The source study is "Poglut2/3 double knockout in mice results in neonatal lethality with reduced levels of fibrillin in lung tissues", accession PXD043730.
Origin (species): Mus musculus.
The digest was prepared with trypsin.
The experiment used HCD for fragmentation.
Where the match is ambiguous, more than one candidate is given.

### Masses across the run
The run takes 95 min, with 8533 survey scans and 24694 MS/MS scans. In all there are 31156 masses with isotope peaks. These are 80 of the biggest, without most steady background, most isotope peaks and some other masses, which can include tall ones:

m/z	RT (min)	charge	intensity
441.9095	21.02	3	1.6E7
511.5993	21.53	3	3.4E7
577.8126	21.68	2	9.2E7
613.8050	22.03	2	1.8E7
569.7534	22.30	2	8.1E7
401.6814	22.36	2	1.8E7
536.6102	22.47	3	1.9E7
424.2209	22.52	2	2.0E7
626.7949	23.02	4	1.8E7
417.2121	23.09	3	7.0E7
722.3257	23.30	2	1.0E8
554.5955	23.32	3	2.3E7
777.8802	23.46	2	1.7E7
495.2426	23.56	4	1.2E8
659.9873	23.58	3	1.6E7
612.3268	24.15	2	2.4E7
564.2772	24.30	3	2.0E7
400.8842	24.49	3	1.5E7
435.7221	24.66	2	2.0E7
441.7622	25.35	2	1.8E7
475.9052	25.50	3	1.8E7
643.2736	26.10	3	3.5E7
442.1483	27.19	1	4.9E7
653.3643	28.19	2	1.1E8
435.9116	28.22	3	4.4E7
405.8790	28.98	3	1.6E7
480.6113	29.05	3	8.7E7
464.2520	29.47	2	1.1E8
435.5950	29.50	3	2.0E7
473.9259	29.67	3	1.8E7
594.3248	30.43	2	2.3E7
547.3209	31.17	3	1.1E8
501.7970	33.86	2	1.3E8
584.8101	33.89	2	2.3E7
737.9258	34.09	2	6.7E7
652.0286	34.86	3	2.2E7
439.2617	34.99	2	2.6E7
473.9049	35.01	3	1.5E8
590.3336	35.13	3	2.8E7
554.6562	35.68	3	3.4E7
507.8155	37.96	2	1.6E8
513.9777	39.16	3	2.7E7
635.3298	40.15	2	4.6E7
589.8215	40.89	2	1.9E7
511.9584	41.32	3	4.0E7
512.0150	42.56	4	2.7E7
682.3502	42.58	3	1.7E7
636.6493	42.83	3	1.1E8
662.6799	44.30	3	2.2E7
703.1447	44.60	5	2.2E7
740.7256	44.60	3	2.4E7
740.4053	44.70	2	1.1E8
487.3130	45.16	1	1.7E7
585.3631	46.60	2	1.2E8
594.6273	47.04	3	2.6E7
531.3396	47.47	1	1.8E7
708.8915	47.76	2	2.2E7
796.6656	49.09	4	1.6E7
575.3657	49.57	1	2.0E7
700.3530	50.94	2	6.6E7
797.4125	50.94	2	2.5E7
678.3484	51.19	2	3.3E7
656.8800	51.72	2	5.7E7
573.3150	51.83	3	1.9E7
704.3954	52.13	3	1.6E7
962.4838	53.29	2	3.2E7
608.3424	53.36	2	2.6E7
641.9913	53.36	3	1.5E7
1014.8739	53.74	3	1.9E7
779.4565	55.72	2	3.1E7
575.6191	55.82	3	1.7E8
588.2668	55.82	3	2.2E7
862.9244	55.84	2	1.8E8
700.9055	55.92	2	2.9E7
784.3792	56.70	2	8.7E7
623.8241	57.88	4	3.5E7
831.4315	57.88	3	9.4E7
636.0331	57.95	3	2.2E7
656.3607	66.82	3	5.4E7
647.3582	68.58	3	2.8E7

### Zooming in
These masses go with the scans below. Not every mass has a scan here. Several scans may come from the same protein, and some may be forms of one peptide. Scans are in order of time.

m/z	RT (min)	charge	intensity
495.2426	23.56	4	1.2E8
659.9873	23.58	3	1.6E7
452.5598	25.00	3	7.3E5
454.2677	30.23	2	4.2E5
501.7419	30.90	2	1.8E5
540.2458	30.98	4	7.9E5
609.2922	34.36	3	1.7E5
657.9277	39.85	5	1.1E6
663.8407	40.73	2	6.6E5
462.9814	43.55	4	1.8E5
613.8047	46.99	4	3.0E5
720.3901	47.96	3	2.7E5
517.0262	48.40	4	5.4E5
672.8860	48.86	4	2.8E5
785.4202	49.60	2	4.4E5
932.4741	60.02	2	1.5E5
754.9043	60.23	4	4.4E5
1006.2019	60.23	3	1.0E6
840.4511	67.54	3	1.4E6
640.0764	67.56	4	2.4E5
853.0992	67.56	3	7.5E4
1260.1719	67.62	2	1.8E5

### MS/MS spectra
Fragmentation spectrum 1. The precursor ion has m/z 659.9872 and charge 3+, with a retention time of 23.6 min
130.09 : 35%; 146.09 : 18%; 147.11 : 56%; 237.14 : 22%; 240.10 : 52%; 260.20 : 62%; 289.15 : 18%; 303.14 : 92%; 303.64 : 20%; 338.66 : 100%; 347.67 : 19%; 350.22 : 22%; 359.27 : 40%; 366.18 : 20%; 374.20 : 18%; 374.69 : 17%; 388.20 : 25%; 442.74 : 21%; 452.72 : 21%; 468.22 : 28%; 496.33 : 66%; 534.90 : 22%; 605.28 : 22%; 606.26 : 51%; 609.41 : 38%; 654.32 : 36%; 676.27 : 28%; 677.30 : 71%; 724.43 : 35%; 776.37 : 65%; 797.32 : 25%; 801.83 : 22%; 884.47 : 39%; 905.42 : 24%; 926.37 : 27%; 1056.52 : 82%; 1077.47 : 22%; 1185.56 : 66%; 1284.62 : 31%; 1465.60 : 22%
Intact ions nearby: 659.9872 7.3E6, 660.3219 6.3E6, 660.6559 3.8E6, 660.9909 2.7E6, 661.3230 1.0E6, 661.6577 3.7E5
Peak identities: 147.11 y1, 260.20 y2, 359.27 y3, 496.33 y4, 609.41 y5, 724.43 y6, 884.47 y7, 442.74 y7(2+), 1056.52 y9, 1185.56 y10, 1284.62 y11, 347.67 b6(2+), 130.09 y1-17, 240.10 b2-17, 468.22 b4-18, 605.28 b5-18, 606.26 b5-17, 303.14 b5-18(2+), 677.30 b6-17, 338.66 b6-18(2+), 776.37 b7-17, 388.20 b7-18(2+), 905.42 b8-17, 452.72 b8-18(2+), 676.27 b12-18(2+), 1465.60 b13-17, 801.83 b14-17(2+), 654.32 precursor-17(3+), 237.14 internal HV, 350.22 internal IHV, 366.18 internal DIH
Interpretation: QQTQHAVEGDC(+57.02)DIHVLK (prob. 99%)

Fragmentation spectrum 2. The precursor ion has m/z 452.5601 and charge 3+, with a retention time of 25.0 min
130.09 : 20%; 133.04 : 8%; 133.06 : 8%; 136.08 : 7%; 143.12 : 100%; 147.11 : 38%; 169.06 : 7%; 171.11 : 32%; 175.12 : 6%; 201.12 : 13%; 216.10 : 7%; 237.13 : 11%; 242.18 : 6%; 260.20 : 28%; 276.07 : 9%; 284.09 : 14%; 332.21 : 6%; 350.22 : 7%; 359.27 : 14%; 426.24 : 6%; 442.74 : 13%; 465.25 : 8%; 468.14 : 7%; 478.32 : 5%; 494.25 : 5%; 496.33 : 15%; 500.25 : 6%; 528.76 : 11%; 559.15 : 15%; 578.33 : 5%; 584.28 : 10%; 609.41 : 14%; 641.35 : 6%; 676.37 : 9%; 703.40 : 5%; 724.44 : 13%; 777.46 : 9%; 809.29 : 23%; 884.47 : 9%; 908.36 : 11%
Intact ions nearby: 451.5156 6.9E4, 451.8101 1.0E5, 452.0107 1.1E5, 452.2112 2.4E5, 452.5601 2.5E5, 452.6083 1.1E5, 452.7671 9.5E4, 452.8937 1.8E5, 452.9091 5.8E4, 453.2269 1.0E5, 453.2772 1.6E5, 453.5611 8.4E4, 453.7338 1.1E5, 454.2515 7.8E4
Compared with scan 1, the neutral mass is about 622.28 Da lighter. Recurring here: scan 1's y1, y2, y3, y4, y5, y6, y7 and y7(2+).
Peak identities: 147.11 y1, 260.20 y2, 359.27 y3, 496.33 y4, 609.41 y5, 724.44 y6, 884.47 y7, 442.74 y7(2+), 500.25 y8(2+), 528.76 y9(2+), 171.11 b2, 130.09 y1-17, 242.18 y2-18, 584.28 y10-18(2+), 143.12 a2, 237.13 internal HV, 276.07 internal DC(+57.02), 350.22 internal IHV, 465.25 internal DIHV, 133.04 imm C(cam)
Interpretation: AVEGDC(+57.02)DIHVLK (prob. 99%)

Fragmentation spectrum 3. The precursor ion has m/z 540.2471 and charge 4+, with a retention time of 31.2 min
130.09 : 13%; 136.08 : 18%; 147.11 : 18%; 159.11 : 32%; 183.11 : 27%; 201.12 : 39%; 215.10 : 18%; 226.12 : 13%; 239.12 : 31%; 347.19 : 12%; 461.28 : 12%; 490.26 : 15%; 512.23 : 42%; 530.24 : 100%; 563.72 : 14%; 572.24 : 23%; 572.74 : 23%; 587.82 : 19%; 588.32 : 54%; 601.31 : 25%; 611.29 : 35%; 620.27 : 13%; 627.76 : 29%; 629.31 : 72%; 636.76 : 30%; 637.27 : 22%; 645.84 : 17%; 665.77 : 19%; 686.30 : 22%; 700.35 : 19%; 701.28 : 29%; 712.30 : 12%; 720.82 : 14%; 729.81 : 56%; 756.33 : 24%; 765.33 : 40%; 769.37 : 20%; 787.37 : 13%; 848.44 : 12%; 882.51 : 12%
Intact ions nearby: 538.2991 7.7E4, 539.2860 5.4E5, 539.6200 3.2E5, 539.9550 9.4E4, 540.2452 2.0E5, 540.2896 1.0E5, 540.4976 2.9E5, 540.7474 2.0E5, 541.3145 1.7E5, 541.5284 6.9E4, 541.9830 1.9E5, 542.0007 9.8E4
Peak identities: 147.11 y1, 572.24 y11(2+), 636.76 y12(2+), 686.30 y13(2+), 729.81 y14(2+), 765.33 y15(2+), 239.12 b2, 530.24 b5, 629.31 b6, 700.35 b7, 787.37 b8, 130.09 y1-17, 627.76 y12-18(2+), 720.82 y14-18(2+), 756.33 y15-18(2+), 512.23 b5-18, 611.29 b6-18, 769.37 b8-18, 601.31 a6
Interpretation: HTFSGVASVESSSGEAFHVGK and a potassium ion in place of a proton (+37.956 Da), position not fixed by the fragments (prob. 40%)

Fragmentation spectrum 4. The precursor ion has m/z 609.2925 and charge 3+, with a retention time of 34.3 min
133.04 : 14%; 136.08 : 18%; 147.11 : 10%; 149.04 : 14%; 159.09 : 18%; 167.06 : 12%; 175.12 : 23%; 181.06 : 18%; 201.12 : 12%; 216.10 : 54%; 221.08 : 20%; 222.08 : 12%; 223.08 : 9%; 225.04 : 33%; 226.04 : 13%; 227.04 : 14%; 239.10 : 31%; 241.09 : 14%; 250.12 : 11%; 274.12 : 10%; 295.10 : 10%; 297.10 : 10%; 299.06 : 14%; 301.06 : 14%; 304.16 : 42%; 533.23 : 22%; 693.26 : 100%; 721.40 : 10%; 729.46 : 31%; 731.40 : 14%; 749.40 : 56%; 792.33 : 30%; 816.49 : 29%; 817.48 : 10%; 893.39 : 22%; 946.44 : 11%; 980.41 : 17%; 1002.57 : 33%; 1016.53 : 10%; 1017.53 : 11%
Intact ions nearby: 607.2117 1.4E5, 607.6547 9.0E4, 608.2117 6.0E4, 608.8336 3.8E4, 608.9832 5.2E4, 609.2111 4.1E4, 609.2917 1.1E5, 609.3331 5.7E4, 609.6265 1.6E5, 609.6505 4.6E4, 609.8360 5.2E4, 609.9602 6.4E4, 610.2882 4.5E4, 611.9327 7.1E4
Peak identities: 175.12 y1, 304.16 y2, 533.23 y4, 693.26 y5, 792.33 y6, 893.39 y7, 980.41 y8, 749.40 b6, 731.40 b6-18, 1016.53 b9-18, 721.40 a6, 201.12 internal SL, 274.12 internal WS, 133.04 imm C(cam), 159.09 imm W, 1017.53 b9-18 13C
Interpretation: KFWSSLPSTVC(+57.02)NDER (prob. 99%)

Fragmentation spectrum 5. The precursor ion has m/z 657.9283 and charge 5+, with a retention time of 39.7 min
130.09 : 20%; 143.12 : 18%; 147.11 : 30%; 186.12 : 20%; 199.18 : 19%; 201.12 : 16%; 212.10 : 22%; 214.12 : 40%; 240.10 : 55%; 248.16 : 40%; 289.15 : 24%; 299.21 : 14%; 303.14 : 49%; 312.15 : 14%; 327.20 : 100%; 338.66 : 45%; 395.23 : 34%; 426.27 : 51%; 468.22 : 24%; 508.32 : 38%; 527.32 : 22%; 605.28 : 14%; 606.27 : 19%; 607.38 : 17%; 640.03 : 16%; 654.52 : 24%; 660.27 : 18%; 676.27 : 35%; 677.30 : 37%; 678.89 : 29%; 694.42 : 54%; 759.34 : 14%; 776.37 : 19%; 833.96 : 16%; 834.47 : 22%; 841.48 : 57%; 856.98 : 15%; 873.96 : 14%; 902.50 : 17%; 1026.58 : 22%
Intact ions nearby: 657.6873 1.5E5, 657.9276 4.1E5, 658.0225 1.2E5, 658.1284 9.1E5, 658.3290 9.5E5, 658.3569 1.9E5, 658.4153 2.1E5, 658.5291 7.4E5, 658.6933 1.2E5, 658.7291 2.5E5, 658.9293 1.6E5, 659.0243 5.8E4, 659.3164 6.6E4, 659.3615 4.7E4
Peak identities: 147.11 y1, 248.16 y2, 395.23 y3, 508.32 y4, 607.38 y5, 694.42 y6, 841.48 y7, 833.96 y14(2+), 902.50 y15(2+), 312.15 b5(2+), 130.09 y1-17, 240.10 b2-17, 468.22 b4-18, 605.28 b5-18, 606.27 b5-17, 303.14 b5-18(2+), 677.30 b6-17, 338.66 b6-18(2+), 776.37 b7-17, 676.27 b12-18(2+), 654.52 precursor-17(5+), 299.21 internal LK(+57.02), 834.47 y14(2+) 13C
Interpretation: QQTQHAVEGDC(+57.02)DIHVLK(+57.02)QDGQFSVLFTK (prob. 30%)

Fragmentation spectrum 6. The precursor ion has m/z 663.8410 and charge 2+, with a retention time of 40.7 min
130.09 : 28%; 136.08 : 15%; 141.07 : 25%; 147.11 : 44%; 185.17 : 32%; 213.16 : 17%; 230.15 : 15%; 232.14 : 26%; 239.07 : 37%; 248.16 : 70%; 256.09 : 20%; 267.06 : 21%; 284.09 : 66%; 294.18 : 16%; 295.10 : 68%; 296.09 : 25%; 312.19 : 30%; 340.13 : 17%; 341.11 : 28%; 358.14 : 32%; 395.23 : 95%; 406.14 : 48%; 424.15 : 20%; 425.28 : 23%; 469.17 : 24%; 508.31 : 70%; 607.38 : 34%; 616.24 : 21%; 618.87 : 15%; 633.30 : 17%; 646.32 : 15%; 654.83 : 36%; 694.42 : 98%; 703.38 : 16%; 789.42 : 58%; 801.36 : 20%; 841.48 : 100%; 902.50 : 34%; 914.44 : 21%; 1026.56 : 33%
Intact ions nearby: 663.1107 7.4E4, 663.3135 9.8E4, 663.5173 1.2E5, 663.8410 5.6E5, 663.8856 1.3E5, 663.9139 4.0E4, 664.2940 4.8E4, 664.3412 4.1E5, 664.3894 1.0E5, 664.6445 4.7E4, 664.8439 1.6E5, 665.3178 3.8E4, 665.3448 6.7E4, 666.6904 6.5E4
Peak identities: 147.11 y1, 248.16 y2, 395.23 y3, 508.31 y4, 607.38 y5, 694.42 y6, 841.48 y7, 1026.56 y9, 358.14 b3, 130.09 y1-17, 230.15 y2-18, 284.09 b2-17, 340.13 b3-18, 341.11 b3-17, 469.17 b4-17, 801.36 b7-18, 914.44 b8-18, 654.83 precursor-18(2+), 185.17 internal VL-28, 213.16 internal VL
Interpretation: QD(+57.02)GQFSVLFTK (prob. 60%) / (+57.02)-QDGQFSVLFTK (prob. 10%)

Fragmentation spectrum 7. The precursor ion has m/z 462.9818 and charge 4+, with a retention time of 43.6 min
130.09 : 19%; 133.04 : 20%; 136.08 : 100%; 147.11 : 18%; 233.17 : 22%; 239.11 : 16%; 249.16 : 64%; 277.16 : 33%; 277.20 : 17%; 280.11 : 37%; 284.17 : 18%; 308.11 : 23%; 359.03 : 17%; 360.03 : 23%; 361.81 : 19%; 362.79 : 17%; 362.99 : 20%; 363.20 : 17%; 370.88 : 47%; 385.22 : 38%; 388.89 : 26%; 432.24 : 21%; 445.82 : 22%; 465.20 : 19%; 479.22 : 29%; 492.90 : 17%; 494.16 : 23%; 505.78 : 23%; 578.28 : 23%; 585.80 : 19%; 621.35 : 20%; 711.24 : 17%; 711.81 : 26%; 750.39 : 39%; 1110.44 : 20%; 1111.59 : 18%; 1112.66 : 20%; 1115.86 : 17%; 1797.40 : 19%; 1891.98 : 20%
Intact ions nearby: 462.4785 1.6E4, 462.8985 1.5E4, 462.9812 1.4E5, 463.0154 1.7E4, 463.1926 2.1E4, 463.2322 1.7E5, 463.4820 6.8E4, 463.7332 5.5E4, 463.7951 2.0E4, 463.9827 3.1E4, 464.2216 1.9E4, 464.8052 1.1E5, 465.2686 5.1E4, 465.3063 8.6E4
Peak identities: 147.11 y1, 284.17 y2, 385.22 y3, 621.35 y5, 750.39 y6, 432.24 y7(2+), 505.78 y8(2+), 277.16 b2, 479.22 b4, 578.28 b5, 130.09 y1-17, 249.16 a2, 239.11 internal TH, 280.11 internal C(+57.02)F-28, 308.11 internal C(+57.02)F, 465.20 internal YSDV, 133.04 imm C(cam), 136.08 imm Y
Interpretation: IYSDVTC(+57.02)FLEHVTHK (prob. 99%)

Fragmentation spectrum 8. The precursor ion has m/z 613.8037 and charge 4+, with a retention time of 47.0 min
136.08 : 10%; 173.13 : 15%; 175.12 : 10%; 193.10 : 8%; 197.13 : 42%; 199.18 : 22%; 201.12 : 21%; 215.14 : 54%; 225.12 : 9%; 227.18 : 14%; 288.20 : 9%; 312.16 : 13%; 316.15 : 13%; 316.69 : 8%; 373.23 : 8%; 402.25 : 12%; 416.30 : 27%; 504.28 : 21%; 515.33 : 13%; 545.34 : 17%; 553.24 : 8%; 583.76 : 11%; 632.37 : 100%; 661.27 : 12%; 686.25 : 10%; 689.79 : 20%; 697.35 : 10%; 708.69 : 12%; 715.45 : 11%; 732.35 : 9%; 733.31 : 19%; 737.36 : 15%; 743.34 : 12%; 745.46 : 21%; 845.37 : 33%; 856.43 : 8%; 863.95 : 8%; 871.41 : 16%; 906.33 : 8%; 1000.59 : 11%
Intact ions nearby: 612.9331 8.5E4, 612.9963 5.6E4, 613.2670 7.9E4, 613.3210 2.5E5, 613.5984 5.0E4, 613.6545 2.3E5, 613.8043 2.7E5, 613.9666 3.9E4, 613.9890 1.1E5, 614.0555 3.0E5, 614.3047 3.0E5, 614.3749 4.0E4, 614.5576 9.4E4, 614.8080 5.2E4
Peak identities: 416.30 y3, 545.34 y4, 632.37 y5, 316.69 y5(2+), 745.46 y6, 373.23 y6(2+), 737.36 y19(3+), 225.12 b2-18, 312.16 b3-18, 215.14 a2, 316.15 internal DIS
Interpretation: EISPDTTLLDLQNNDISELRK, carrying a calcium ion in place of two protons (+37.947 Da) at an undetermined site (prob. 40%)

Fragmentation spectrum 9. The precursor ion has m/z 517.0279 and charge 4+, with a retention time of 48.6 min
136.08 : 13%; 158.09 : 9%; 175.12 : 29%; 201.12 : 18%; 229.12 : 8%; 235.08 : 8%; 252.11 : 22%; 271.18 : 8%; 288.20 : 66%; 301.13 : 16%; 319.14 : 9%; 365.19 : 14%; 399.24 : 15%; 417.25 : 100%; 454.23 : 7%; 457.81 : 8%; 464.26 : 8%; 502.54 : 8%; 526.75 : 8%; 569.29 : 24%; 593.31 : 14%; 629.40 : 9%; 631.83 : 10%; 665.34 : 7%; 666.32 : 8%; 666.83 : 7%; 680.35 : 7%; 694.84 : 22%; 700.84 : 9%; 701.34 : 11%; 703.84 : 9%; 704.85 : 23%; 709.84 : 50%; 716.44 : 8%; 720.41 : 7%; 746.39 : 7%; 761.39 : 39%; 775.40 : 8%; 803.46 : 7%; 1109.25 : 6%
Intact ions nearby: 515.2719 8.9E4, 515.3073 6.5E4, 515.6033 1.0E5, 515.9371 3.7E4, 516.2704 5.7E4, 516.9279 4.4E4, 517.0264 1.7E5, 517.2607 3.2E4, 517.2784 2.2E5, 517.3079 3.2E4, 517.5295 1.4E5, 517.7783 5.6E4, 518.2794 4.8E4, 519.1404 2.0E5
Peak identities: no assignments
Interpretation: no confident match

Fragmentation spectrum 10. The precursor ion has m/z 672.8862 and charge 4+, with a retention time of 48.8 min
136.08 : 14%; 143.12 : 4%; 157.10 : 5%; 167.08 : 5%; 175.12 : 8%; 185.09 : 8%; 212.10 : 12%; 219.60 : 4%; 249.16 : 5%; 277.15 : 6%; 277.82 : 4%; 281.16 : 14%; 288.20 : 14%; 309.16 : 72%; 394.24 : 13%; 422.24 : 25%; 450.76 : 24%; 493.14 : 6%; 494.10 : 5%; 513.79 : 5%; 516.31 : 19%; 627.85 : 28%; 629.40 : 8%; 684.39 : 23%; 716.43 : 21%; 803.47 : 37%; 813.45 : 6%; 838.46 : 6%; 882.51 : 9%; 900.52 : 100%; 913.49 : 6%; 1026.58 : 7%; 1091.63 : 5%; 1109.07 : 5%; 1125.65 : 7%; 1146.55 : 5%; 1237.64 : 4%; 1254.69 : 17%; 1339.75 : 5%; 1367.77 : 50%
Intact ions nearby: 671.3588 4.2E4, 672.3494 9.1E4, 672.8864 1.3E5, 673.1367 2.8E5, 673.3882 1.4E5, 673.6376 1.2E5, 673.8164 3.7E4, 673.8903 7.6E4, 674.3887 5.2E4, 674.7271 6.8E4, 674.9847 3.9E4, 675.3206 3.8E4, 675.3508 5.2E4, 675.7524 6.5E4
Peak identities: 175.12 y1, 288.20 y2, 516.31 y4, 629.40 y5, 716.43 y6, 803.47 y7, 900.52 y8, 450.76 y8(2+), 277.15 b2, 913.49 b7, 1026.58 b8, 513.79 b8(2+), 1125.65 b9, 1254.69 b10, 627.85 b10(2+), 1367.77 b11, 684.39 b11(2+), 838.46 b14(2+), 882.51 y8-18, 249.16 a2, 157.10 internal PS-28, 167.08 internal PS-18, 185.09 internal PS, 212.10 internal PN, 309.16 internal PPN, 422.24 internal IPPN, 136.08 imm Y
Interpretation: LYISK(+57.02)NHLVEIPPNLPSSLVELR (prob. 40%) / LYISKNH(+57.02)LVEIPPNLPSSLVELR (prob. 25%) / (+57.02)-LYISKNHLVEIPPNLPSSLVELR (prob. 5%)

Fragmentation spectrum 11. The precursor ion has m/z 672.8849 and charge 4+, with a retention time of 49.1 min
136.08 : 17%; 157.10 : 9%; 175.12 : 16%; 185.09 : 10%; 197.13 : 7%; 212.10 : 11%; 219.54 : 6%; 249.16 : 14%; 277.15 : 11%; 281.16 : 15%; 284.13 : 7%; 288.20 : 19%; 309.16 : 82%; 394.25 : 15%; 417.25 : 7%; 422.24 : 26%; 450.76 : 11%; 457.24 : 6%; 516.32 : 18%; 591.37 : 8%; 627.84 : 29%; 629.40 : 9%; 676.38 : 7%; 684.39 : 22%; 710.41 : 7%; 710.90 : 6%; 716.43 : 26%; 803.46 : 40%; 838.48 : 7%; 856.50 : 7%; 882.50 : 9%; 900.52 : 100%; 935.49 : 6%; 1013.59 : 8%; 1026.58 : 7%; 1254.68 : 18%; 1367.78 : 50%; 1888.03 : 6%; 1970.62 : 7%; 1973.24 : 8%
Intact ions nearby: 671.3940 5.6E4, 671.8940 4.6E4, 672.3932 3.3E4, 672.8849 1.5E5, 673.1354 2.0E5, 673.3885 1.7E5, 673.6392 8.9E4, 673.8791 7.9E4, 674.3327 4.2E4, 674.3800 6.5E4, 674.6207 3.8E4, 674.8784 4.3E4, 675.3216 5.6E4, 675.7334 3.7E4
Peak identities: 175.12 y1, 288.20 y2, 417.25 y3, 516.32 y4, 629.40 y5, 716.43 y6, 803.46 y7, 900.52 y8, 450.76 y8(2+), 1013.59 y9, 676.38 y18(3+), 277.15 b2, 457.24 b7(2+), 1026.58 b8, 1254.68 b10, 627.84 b10(2+), 1367.78 b11, 684.39 b11(2+), 838.48 b14(2+), 882.50 y8-18, 249.16 a2, 157.10 internal PS-28, 185.09 internal PS, 212.10 internal PN, 309.16 internal PPN, 422.24 internal IPPN, 136.08 imm Y
Interpretation: LYISK(+57.02)NHLVEIPPNLPSSLVELR (prob. 40%) / LYISKNH(+57.02)LVEIPPNLPSSLVELR (prob. 25%) / (+57.02)-LYISKNHLVEIPPNLPSSLVELR (prob. 5%)

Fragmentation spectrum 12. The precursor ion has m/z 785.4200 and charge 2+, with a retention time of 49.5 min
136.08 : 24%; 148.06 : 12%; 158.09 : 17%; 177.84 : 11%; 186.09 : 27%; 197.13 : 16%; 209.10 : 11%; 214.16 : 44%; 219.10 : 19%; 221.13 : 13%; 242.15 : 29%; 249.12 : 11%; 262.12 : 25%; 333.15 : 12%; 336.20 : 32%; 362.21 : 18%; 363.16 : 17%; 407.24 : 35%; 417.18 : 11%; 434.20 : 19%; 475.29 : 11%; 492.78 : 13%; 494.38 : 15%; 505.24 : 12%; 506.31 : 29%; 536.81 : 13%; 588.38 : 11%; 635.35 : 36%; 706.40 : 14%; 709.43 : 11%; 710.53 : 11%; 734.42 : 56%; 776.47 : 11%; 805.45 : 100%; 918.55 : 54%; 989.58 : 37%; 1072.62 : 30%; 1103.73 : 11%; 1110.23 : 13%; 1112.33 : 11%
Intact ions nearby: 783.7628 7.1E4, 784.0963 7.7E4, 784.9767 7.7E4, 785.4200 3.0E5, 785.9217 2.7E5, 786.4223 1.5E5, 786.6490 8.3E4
Peak identities: 148.06 y1, 219.10 y2, 336.20 b3, 407.24 b4, 506.31 b5, 635.35 b6, 734.42 b7, 805.45 b8, 918.55 b9, 989.58 b10, 1072.62 b11-18, 536.81 b11-18(2+), 158.09 internal NA-28, 186.09 internal NA, 221.13 internal TF-28, 249.12 internal TF, 262.12 internal FN, 434.20 internal ATFN
Interpretation: VVHAVEVALATFNAE (prob. 99%)

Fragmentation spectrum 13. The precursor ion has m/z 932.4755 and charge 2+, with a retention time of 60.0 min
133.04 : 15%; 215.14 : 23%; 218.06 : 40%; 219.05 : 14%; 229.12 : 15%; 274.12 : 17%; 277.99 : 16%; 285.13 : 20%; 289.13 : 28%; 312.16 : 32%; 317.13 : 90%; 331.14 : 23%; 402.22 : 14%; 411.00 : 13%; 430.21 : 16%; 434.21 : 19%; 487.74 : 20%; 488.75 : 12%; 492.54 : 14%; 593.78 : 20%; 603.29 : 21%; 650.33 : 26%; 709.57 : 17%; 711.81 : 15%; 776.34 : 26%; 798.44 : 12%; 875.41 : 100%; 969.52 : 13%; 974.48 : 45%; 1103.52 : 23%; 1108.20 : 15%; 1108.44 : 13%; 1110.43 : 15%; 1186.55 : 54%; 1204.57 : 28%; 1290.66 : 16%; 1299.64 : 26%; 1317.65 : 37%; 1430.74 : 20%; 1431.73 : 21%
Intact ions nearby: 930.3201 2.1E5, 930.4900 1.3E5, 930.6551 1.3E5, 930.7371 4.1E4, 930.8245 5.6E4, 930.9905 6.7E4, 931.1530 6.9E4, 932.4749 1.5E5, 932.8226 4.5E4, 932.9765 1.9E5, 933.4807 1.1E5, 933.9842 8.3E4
Peak identities: 434.21 y4, 285.13 b2, 776.34 b6, 875.41 b7, 974.48 b8, 487.74 b8(2+), 1103.52 b9, 1204.57 b10, 1317.65 b11, 1430.74 b12, 1186.55 b10-18, 593.78 b10-18(2+), 1299.64 b11-18, 650.33 b11-18(2+), 215.14 internal TL, 218.06 internal C(+57.02)G, 229.12 internal VE, 317.13 internal C(+57.02)GV, 331.14 internal IC(+57.02)G, 430.21 internal IC(+57.02)GV, 133.04 imm C(cam), 1431.73 b12 13C
Interpretation: HFENTFVVETLIC(+57.02)GVV (prob. 99%)

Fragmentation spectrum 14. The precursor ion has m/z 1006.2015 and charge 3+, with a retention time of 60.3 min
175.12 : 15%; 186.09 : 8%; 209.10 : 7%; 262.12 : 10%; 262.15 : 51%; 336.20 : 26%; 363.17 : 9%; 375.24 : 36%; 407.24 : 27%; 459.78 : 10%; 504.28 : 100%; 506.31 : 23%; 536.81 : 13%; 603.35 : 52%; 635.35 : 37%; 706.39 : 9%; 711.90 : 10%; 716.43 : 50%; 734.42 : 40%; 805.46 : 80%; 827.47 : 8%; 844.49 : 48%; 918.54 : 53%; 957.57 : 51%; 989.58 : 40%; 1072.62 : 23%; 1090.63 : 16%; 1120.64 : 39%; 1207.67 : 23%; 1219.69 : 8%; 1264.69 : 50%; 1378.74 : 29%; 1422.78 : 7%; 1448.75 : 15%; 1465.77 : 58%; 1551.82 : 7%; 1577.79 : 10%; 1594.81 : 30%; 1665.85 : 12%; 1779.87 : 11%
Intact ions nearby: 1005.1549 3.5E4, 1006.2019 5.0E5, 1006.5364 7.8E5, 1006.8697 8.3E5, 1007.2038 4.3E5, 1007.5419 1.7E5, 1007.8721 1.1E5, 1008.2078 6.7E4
Relative to scan 12, this peptide measures about 1446.76 Da heavier. The peaks in common include scan 12's b3, b4, b5, b6, b7, b8, b9 and b10. Moved by the same mass: scan 12's y1 to 1594.81 (y14 here), y2 to 1665.85 (y15 here).
Peak identities: 175.12 y1, 262.15 y2, 375.24 y3, 504.28 y4, 603.35 y5, 716.43 y6, 844.49 y7, 957.57 y8, 1120.64 y9, 1207.67 y10, 1264.69 y11, 1378.74 y12, 1465.77 y13, 1594.81 y14, 1665.85 y15, 336.20 b3, 407.24 b4, 506.31 b5, 635.35 b6, 734.42 b7, 805.46 b8, 918.54 b9, 459.78 b9(2+), 989.58 b10, 1090.63 b11, 1422.78 b14, 711.90 b14(2+), 1551.82 b15, 827.47 y7-17, 1448.75 y13-17, 1577.79 y14-17, 1072.62 b11-18, 536.81 b11-18(2+), 1219.69 b12-18, 186.09 internal NA, 209.10 internal HA, 262.12 internal FN, 363.17 internal TFN
Interpretation: VVHAVEVALATFNAESNGSYLQLVEISR (prob. 99%)

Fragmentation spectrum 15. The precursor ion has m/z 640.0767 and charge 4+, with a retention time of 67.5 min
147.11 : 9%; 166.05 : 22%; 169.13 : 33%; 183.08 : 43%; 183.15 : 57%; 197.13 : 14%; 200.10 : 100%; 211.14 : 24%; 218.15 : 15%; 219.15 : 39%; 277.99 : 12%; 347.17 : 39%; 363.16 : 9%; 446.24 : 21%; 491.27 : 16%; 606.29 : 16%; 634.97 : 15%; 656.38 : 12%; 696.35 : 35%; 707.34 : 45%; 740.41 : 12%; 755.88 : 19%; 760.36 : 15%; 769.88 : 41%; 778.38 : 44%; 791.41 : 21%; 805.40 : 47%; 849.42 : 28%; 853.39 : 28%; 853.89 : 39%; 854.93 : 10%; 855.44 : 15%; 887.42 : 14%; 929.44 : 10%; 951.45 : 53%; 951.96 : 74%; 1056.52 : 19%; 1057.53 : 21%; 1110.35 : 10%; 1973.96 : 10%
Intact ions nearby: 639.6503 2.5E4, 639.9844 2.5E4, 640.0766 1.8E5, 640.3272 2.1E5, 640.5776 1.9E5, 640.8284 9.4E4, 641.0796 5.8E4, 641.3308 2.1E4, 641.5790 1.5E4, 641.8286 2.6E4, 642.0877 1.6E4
Peak identities: 147.11 y1, 218.15 y2, 491.27 y4, 606.29 y5, 707.34 y6, 778.38 y7, 849.42 y8, 760.36 y14(2+), 853.39 y16(2+), 951.45 y18(2+), 1056.52 y20(2+), 200.10 b2, 347.17 b3, 446.24 b4, 656.38 b6, 183.08 b2-17, 169.13 internal VP-28, 183.15 internal PL-28, 197.13 internal VP, 211.14 internal PL, 853.89 y16(2+) 13C, 951.96 y18(2+) 13C
Interpretation: AQFVPLPVSVSVEFAVAATDC(+57.02)IAK with a potassium ion in place of a proton (+37.956 Da); the site is not settled (prob. 90%)

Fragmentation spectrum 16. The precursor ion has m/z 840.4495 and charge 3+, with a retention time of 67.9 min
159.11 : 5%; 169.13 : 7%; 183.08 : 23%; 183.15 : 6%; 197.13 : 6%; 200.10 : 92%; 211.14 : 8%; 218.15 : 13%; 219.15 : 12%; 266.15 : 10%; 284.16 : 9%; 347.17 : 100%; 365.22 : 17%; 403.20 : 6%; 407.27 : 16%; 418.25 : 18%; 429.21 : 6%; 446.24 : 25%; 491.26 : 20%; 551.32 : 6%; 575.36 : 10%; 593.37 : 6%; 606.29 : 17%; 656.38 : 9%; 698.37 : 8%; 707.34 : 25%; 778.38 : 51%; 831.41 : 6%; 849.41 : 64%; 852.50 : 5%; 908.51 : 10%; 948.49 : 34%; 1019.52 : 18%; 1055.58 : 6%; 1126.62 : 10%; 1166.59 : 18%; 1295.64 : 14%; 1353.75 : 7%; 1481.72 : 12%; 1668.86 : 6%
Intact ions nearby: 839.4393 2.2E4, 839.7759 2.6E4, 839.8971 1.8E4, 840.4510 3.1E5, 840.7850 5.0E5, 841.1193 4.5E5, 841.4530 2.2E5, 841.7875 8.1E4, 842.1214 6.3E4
Relative to scan 15, this peptide measures about 37.95 Da lighter. Shared peaks include scan 15's b4, b6, y2, y4, y5, y6, y7 and y8.
Peak identities: 218.15 y2, 491.26 y4, 606.29 y5, 707.34 y6, 778.38 y7, 849.41 y8, 948.49 y9, 1019.52 y10, 1166.59 y11, 1295.64 y12, 1481.72 y14, 200.10 b2, 347.17 b3, 446.24 b4, 656.38 b6, 852.50 b8, 1353.75 b13, 831.41 y8-18, 183.08 b2-17, 429.21 b4-17, 418.25 a4, 169.13 internal VP-28, 183.15 internal PL-28, 197.13 internal VP, 211.14 internal PL, 266.15 internal PVS-18, 284.16 internal PVS, 407.27 internal VPLP, 593.37 internal PLPVSV
Interpretation: AQFVPLPVSVSVEFAVAATDC(+57.02)IAK (prob. 99%)

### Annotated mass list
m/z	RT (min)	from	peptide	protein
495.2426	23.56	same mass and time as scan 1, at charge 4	QQTQHAVEGDC(+57.02)DIHVLK	AHSG of Bos taurus, a contaminant
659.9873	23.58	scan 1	QQTQHAVEGDC(+57.02)DIHVLK	AHSG of Bos taurus, a contaminant
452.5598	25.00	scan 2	AVEGDC(+57.02)DIHVLK	AHSG of Bos taurus, a contaminant
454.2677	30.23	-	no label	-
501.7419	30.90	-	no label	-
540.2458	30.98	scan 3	HTFSGVASVESSSGEAFHVGK + a potassium ion in place of a proton (+37.956 Da) (site open) (only a guess)	AHSG of Bos taurus, a contaminant, if the peptide is right
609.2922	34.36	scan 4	KFWSSLPSTVC(+57.02)NDER	Gpc4
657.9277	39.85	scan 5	QQTQHAVEGDC(+57.02)DIHVLK(+57.02)QDGQFSVLFTK (only a guess)	AHSG of Bos taurus, a contaminant, if the peptide is right
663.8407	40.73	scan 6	QD(+57.02)GQFSVLFTK (uncertain)	AHSG of Bos taurus, a contaminant, if the peptide is right
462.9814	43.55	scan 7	IYSDVTC(+57.02)FLEHVTHK	Man2a1
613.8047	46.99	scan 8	EISPDTTLLDLQNNDISELRK and a calcium ion in place of two protons (+37.947 Da), position not fixed by the fragments (only a guess)	Bgn, if the peptide is right
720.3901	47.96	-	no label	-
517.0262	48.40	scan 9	no label	-
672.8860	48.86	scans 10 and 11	LYISK(+57.02)NHLVEIPPNLPSSLVELR (only a guess)	Bgn, if the peptide is right
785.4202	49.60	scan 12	VVHAVEVALATFNAE	AHSG of Bos taurus, a contaminant
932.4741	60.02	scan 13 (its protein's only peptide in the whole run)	HFENTFVVETLIC(+57.02)GVV	Itm2c (rests on one peptide)
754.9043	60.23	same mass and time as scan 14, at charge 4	VVHAVEVALATFNAESNGSYLQLVEISR	AHSG of Bos taurus, a contaminant
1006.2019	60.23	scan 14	VVHAVEVALATFNAESNGSYLQLVEISR	AHSG of Bos taurus, a contaminant
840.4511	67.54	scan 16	AQFVPLPVSVSVEFAVAATDC(+57.02)IAK	AHSG of Bos taurus, a contaminant
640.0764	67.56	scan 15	AQFVPLPVSVSVEFAVAATDC(+57.02)IAK plus a potassium ion in place of a proton (+37.956 Da), site not determined	AHSG of Bos taurus, a contaminant
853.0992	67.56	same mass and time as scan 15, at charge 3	AQFVPLPVSVSVEFAVAATDC(+57.02)IAK and a potassium ion in place of a proton (+37.956 Da), position not fixed by the fragments	AHSG of Bos taurus, a contaminant
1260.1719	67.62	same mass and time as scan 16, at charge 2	AQFVPLPVSVSVEFAVAATDC(+57.02)IAK	AHSG of Bos taurus, a contaminant

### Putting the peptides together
- Scans 1, 2, 12, 14, 15 and 16: 5 peptides of Alpha-2-HS-glycoprotein (AHSG, P12763, Bos taurus), a common contaminant. These scans cover residues 104-120 and 160-211 of its 359 residues. Scans 3, 5 and 6 may belong here too.